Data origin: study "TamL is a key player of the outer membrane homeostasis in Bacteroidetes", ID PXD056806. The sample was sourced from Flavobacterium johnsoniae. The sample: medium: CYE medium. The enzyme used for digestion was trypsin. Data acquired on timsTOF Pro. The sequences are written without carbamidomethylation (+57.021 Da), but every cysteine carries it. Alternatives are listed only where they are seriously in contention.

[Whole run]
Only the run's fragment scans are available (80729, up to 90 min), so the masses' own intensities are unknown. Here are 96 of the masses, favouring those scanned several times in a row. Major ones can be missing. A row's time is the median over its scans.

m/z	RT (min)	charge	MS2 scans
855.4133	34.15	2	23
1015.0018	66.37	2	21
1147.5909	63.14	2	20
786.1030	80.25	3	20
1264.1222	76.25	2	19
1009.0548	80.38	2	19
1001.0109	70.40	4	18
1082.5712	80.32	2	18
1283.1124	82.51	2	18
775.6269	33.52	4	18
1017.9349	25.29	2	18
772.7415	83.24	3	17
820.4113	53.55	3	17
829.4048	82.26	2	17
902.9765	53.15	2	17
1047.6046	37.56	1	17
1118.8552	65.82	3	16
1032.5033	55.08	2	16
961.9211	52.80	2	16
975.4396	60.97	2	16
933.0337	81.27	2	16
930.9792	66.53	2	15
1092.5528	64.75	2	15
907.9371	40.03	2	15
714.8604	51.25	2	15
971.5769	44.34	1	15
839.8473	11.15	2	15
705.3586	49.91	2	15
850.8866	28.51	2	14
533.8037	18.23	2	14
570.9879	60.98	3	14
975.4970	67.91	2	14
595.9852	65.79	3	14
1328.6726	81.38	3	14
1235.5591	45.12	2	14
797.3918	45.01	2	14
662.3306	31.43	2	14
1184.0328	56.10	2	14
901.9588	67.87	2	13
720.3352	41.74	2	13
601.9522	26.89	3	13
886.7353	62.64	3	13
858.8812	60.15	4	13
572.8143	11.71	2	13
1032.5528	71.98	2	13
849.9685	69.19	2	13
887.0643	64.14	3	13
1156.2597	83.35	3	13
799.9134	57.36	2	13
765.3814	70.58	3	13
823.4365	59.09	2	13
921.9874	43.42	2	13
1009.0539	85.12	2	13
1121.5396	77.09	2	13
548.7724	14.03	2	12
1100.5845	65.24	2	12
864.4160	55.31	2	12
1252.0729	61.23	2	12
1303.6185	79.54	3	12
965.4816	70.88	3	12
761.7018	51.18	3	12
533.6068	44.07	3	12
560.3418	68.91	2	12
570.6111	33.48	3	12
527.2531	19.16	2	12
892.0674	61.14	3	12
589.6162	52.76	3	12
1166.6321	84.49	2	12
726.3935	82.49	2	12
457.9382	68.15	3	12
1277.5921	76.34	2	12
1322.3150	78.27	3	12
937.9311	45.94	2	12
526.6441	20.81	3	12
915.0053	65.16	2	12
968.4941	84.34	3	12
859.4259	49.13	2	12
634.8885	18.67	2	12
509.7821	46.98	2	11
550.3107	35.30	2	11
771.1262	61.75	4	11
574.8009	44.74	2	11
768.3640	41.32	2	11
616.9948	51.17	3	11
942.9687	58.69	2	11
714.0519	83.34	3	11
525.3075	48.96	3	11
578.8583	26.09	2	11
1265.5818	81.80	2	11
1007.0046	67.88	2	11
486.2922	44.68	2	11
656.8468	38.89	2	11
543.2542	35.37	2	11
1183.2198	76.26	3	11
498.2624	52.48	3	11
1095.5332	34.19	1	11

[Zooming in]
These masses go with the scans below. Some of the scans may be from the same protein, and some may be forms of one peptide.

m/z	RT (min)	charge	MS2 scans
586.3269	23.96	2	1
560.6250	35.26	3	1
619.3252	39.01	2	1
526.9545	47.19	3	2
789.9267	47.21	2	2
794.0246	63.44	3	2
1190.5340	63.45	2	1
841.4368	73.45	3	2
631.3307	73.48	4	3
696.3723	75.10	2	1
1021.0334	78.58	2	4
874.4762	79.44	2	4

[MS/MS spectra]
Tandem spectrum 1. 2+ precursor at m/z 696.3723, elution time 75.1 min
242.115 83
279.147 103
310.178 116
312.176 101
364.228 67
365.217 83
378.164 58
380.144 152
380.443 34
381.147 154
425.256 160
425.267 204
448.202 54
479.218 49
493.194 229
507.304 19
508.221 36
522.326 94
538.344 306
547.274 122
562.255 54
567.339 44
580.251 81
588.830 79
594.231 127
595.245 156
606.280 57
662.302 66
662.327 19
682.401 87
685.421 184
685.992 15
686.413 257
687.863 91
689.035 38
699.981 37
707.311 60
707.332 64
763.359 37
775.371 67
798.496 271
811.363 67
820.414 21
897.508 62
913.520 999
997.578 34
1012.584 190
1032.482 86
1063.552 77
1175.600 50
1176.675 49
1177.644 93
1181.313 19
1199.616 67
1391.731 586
Peak identities: y2 at 312.176 | internal-DYV at 378.164 | b3 at 380.144 | y3 at 425.267 | b4 at 479.218 | internal-DYVD at 493.194 | y4 at 538.344 | b5 at 594.231 | y5 at 685.421 | precursor-NH3^2 at 687.863 | b6 at 707.332 | y6 at 798.496 | y7 at 913.520 | y8 at 1012.584 | b10-H2O at 1199.616 | precursor at 1391.731
First choice: TDYVDLFLLHR
Probability: 99%
Alternative assignments: none found
From: Predicted oxidoreductase (SAMN05444388_109100, A0A1M5S2R3)

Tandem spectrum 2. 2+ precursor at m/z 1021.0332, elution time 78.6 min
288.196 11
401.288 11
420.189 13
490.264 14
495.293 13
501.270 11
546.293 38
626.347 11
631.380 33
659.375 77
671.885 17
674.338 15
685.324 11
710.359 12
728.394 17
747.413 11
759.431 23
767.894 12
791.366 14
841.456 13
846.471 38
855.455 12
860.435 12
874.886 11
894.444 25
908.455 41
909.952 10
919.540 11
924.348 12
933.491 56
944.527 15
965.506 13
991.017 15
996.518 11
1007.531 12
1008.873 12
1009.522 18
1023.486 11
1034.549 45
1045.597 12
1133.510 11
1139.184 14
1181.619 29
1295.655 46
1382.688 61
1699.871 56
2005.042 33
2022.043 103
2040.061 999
Peak identities: y3 at 401.288 | b5 at 546.293 | y5 at 631.380 | b6 at 659.375 | b7-H2O at 728.394 | y6 at 759.431 | y14-H2O^2 at 767.894 | y7 at 846.471 | b8 at 860.435 | y8 at 933.491 | b9 at 1007.531 | y9 at 1034.549 | y10 at 1181.619 | y11 at 1295.655 | y12 at 1382.688 | y15 at 1699.871
First choice: ILDFGLSNFTSSQTELIR
Probability: 99%
Alternative assignments: none found
From: Predicted oxidoreductase (SAMN05444388_109100, A0A1M5S2R3)

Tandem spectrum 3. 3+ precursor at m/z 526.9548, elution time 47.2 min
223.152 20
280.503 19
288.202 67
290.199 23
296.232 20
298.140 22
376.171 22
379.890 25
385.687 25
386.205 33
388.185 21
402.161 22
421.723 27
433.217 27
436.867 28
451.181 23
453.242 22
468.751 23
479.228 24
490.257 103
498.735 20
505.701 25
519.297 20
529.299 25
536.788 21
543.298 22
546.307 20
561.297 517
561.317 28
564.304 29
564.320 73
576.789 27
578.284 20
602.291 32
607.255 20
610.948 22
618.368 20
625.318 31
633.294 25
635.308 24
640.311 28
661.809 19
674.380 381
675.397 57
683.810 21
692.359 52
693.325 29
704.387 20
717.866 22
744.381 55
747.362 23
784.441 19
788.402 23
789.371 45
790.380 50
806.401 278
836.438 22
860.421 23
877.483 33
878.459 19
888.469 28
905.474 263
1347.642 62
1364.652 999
Peak identities: y2 at 288.202 | y3-NH3 at 386.205 | internal-GTEN at 402.161 | internal-YGTE at 451.181 | b8^2 at 453.242 | y4 at 490.257 | b10-NH3^2 at 536.788 | y5 at 561.297 | y6 at 674.380 | b6 at 692.359 | b7-NH3 at 789.371 | b7 at 806.401 | b8 at 905.474
First choice: KLYGTENVIASDIR
Probability: 90%
Alternative assignments: none found
From: Nucleoside-diphosphate-sugar epimerase (SAMN05444388_101748, A0A1M5H8S7)

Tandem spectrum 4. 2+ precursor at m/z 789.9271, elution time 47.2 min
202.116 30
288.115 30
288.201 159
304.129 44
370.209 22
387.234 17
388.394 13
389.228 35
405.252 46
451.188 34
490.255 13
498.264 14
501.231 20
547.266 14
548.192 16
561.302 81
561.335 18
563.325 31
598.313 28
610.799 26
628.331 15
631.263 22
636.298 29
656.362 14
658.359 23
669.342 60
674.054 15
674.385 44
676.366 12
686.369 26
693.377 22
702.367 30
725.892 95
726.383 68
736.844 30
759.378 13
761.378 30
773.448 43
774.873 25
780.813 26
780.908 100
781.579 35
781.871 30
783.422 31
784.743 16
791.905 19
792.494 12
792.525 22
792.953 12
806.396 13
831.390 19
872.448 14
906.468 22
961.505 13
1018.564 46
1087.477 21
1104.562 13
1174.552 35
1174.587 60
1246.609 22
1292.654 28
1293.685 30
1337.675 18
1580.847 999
The same neutral mass as scan 3, at another charge and at about the same time. The peaks in common include that scan's b7, y2, y4, y5 and y6.
Peak identities: y2 at 288.201 | y7^2 at 387.234 | b3 at 405.252 | internal-YGTE at 451.188 | y4 at 490.255 | y5 at 561.302 | b5 at 563.325 | y6-H2O at 656.362 | y12^2 at 669.342 | y6 at 674.385 | y13^2 at 725.892 | y7 at 773.448 | precursor-H2O^2 at 780.908 | b7 at 806.396 | b9 at 1018.564 | y11 at 1174.587 | y12 at 1337.675
First choice: KLYGTENVIASDIR
Probability: 99%
Alternative assignments: none found
From: Nucleoside-diphosphate-sugar epimerase (SAMN05444388_101748, A0A1M5H8S7)

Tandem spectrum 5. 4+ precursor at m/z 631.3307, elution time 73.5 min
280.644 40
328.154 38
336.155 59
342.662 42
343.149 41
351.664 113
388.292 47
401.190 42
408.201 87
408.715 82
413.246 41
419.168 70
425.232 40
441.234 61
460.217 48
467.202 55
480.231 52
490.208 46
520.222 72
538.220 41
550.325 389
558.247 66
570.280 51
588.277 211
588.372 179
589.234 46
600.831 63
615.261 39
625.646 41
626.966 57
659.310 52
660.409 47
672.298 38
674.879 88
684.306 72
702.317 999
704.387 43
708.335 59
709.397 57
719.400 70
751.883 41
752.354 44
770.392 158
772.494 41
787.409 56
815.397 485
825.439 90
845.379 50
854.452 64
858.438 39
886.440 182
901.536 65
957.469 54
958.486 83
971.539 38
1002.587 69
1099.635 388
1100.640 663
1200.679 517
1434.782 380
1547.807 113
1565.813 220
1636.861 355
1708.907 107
Peak identities: internal-SFT at 336.155 | b6-H2O^2 at 342.662 | b6-NH3^2 at 343.149 | b6^2 at 351.664 | y3 at 388.292 | b7^2 at 408.201 | internal-PTEI at 441.234 | y10^2 at 550.325 | b5 at 588.277 | y5 at 588.372 | b6-H2O at 684.306 | b6 at 702.317 | b14-NH3^2 at 752.354 | y7 at 772.494 | a7 at 787.409 | b7 at 815.397 | y16^2 at 854.452 | b8 at 886.440 | y8 at 901.536 | b9 at 957.469 | y9 at 1002.587 | y10 at 1099.635 | y11 at 1200.679 | y13 at 1434.782 | y14-H2O at 1547.807 | y14 at 1565.813 | y15 at 1636.861
First choice: IHSSYNLAAMSFTPTEIAAEIKK
Probability: 99%
Alternative assignments: none found
From: Nucleoside-diphosphate-sugar epimerase (SAMN05444388_101748, A0A1M5H8S7)

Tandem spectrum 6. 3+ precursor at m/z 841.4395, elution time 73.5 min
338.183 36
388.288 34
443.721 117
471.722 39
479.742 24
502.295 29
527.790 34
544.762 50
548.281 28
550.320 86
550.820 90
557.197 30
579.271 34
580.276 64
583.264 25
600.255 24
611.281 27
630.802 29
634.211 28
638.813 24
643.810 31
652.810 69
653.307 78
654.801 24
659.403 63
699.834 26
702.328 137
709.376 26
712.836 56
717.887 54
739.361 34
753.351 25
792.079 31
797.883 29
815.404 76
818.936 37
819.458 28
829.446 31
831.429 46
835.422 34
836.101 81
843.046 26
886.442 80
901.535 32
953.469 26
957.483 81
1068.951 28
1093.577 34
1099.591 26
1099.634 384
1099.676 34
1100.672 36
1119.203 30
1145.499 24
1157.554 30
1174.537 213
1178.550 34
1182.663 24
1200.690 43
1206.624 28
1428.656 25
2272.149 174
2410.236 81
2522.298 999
The same neutral mass as scan 5, in a different charge state and at about the same time. Shared peaks include scan 5's b7, b8, b9, y3, y8, y10, y10^2 and y11.
Peak identities: b3 at 338.183 | y3 at 388.288 | b8^2 at 443.721 | b10^2 at 544.762 | y10^2 at 550.320 | y10^2 isotope at 550.820 | b11-H2O^2 at 579.271 | b12-H2O^2 at 652.810 | b12-NH3^2 at 653.307 | y6 at 659.403 | b6 at 702.328 | y13-NH3^2 at 709.376 | y13^2 at 717.887 | b7 at 815.404 | y15^2 at 818.936 | precursor-H2O^3 at 835.422 | b8 at 886.442 | y8 at 901.535 | b9 at 957.483 | y10 at 1099.634 | b11-H2O at 1157.554 | y11-H2O at 1182.663 | y11 at 1200.690 | y21 at 2272.149 | precursor at 2522.298
First choice: IHSSYNLAAMSFTPTEIAAEIKK
Probability: 99%
Alternative assignments: none found
From: Nucleoside-diphosphate-sugar epimerase (SAMN05444388_101748, A0A1M5H8S7)

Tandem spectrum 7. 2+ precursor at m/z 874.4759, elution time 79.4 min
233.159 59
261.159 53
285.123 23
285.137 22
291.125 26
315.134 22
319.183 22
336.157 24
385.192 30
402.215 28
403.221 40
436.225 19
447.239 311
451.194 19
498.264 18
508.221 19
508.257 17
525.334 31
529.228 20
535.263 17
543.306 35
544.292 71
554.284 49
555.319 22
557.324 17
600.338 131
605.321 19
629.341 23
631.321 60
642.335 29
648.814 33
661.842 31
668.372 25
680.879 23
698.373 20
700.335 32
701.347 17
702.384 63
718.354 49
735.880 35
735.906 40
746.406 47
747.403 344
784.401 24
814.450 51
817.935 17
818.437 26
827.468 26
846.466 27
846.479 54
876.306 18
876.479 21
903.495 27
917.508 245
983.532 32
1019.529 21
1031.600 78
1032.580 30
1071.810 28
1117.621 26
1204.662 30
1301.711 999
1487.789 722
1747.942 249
Peak identities: b2 at 261.159 | b3 at 447.239 | y5 at 543.306 | b4 at 544.292 | y6 at 600.338 | b5 at 631.321 | b6 at 718.354 | y14-NH3^2 at 735.880 | y7 at 747.403 | y15^2 at 817.935 | y15^2 isotope at 818.437 | y8 at 846.466 | y9 at 917.508 | b9-H2O at 983.532 | y11 at 1117.621 | y12 at 1204.662 | y13 at 1301.711 | y14 at 1487.789 | precursor at 1747.942
First choice: IFWPSSIAVFGPTTPK
Probability: 99%
Alternative assignments: none found
From: Nucleoside-diphosphate-sugar epimerase (SAMN05444388_101748, A0A1M5H8S7)

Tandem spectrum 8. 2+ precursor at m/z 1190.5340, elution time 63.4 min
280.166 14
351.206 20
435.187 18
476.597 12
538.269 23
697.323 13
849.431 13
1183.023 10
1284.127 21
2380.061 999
Peak identities: y3 at 351.206 | b6-H2O at 697.323 | precursor at 2380.061
First choice: ITTFDHADIYGDYTTEADFGK
Probability: 60%
Alternative assignments: none found
From: Predicted oxidoreductase (SAMN05444388_109100, A0A1M5S2R3), if the peptide is right

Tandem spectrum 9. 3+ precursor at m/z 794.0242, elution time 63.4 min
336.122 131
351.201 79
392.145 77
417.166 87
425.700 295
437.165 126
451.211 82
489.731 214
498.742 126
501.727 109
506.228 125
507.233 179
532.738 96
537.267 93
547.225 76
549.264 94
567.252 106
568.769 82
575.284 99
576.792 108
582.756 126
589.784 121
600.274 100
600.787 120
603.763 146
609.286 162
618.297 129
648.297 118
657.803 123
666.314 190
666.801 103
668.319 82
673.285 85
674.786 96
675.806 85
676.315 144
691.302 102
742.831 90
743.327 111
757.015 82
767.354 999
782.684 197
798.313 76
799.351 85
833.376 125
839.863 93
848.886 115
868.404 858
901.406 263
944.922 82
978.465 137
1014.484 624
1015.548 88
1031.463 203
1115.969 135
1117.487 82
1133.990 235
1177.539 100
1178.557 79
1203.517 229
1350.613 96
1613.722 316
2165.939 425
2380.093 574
Peak identities: internal-YGD at 336.122 | y3 at 351.201 | y8-H2O^2 at 425.700 | internal-GDYT at 437.165 | b8^2 at 451.211 | b9-H2O^2 at 498.742 | y9-H2O^2 at 507.233 | y5 at 537.267 | y6-H2O at 648.297 | y6 at 666.314 | y12-H2O^2 at 674.786 | y7 at 767.354 | y15^2 at 833.376 | b15-H2O^2 at 848.886 | y8 at 868.404 | b8 at 901.406 | b9 at 1014.484 | y9 at 1031.463 | b20^2 at 1117.487 | y20^2 at 1133.990 | b10 at 1177.539 | y11 at 1203.517 | b14 at 1613.722 | y19 at 2165.939
First choice: ITTFDHADIYGDYTTEADFGK
Probability: 99%
Alternative assignments: none found
From: Predicted oxidoreductase (SAMN05444388_109100, A0A1M5S2R3)

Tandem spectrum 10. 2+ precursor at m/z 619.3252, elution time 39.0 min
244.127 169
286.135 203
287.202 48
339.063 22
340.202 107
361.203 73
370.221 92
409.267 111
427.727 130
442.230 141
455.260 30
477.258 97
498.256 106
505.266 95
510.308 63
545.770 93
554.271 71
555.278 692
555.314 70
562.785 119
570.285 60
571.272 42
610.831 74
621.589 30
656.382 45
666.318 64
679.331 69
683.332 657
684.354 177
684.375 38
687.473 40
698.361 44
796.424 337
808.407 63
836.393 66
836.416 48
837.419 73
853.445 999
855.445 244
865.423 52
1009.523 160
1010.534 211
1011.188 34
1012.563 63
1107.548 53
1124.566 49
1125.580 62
Peak identities: b3 at 286.135 | y2 at 361.203 | b5 at 442.230 | y3 at 498.256 | y9^2 at 505.266 | y10-NH3^2 at 554.271 | y4 at 555.278 | b6 at 555.314 | y10^2 at 562.785 | y5-NH3 at 666.318 | y5 at 683.332 | y6 at 796.424 | y7-NH3 at 836.416 | y7 at 853.445 | y9 at 1009.523 | y10-NH3 at 1107.548 | y10 at 1124.566
First choice: IDGVGIQGHWR
Probability: 99%
Alternative assignments: none found
From: Beta-xylanase (SAMN05444388_12214, A0A1M5W1K5)

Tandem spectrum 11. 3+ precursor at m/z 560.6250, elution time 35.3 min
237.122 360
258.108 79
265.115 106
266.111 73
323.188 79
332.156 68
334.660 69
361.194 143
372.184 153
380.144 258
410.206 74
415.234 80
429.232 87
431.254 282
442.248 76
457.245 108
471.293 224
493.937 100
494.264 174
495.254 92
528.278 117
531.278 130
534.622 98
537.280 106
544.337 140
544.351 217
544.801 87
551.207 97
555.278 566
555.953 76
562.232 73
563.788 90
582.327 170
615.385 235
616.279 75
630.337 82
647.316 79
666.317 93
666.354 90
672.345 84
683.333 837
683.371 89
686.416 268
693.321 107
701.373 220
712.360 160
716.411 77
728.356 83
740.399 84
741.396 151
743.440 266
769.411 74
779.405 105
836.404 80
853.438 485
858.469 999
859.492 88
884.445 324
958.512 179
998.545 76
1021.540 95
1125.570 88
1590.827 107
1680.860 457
Relative to scan 10, the neutral mass is about 442.22 Da heavier. The peaks in common include scan 10's y2, y4, y5 and y7. Moved by the same mass: that scan's b3 to 728.356 (b8 here), b5 to 884.445 (b10 here).
Peak identities: b3 at 258.108 | y2 at 361.194 | internal-EGGK at 372.184 | y4 at 555.278 | y5-NH3 at 666.317 | y5 at 683.333 | y12^2 at 683.371 | b8 at 728.356 | y14^2 at 740.399 | y6-NH3 at 779.405 | y7-NH3 at 836.404 | y7 at 853.438 | b10 at 884.445 | b12 at 1125.570 | y15-H2O at 1590.827
First choice: AEGGKIDGVGIQGHWR
Probability: 99%
Alternative assignments: none found
From: Beta-xylanase (SAMN05444388_12214, A0A1M5W1K5)

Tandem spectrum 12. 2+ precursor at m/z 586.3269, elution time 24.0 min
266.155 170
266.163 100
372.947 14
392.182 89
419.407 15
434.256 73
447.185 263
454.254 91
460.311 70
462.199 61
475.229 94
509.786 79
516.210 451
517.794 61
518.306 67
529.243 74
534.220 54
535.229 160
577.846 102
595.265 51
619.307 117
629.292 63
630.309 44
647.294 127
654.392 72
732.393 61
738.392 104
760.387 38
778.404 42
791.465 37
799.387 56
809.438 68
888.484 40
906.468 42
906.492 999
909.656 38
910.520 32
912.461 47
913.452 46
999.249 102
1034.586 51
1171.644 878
Peak identities: b2 at 266.163 | b4 at 434.256 | internal-PAYD at 447.185 | y4 at 460.311 | y9^2 at 517.794 | internal-PAYDS at 534.220 | y6 at 738.392 | b7 at 799.387 | y7 at 809.438 | y8-H2O at 888.484 | y8 at 906.492 | b8 at 912.461 | y9 at 1034.586 | precursor at 1171.644
First choice: HKPAYDSILK
Probability: 99%
Alternative assignments: none found
From: Beta-xylanase (SAMN05444388_12214, A0A1M5W1K5)

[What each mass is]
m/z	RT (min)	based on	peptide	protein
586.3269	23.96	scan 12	HKPAYDSILK	Beta-xylanase (A0A1M5W1K5)
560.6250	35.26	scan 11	AEGGKIDGVGIQGHWR	Beta-xylanase (A0A1M5W1K5)
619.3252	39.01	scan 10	IDGVGIQGHWR	Beta-xylanase (A0A1M5W1K5)
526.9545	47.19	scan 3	KLYGTENVIASDIR	Nucleoside-diphosphate-sugar epimerase (A0A1M5H8S7)
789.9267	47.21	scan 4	KLYGTENVIASDIR	Nucleoside-diphosphate-sugar epimerase (A0A1M5H8S7)
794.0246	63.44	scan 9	ITTFDHADIYGDYTTEADFGK	Predicted oxidoreductase (A0A1M5S2R3)
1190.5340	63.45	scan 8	ITTFDHADIYGDYTTEADFGK (uncertain)	Predicted oxidoreductase (A0A1M5S2R3), if the peptide is right
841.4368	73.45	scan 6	IHSSYNLAAMSFTPTEIAAEIKK	Nucleoside-diphosphate-sugar epimerase (A0A1M5H8S7)
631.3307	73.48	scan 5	IHSSYNLAAMSFTPTEIAAEIKK	Nucleoside-diphosphate-sugar epimerase (A0A1M5H8S7)
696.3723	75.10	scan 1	TDYVDLFLLHR	Predicted oxidoreductase (A0A1M5S2R3)
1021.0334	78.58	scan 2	ILDFGLSNFTSSQTELIR	Predicted oxidoreductase (A0A1M5S2R3)
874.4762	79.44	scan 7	IFWPSSIAVFGPTTPK	Nucleoside-diphosphate-sugar epimerase (A0A1M5H8S7)

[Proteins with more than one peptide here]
- Scans 1, 2 and 9: 3 peptides of Predicted oxidoreductase (SAMN05444388_109100, A0A1M5S2R3). These scans cover residues 40-60, 114-124 and 147-164 of its 290 residues. Scan 8 may belong here too.
- Scans 3, 4, 5, 6 and 7: 3 peptides of Nucleoside-diphosphate-sugar epimerase (SAMN05444388_101748, A0A1M5H8S7). These scans cover residues 24-37, 113-128 and 236-258 of its 312 residues.
- Scans 10, 11 and 12: 3 peptides of Beta-xylanase (SAMN05444388_12214, A0A1M5W1K5). These scans cover residues 216-231 and 354-363 of its 369 residues.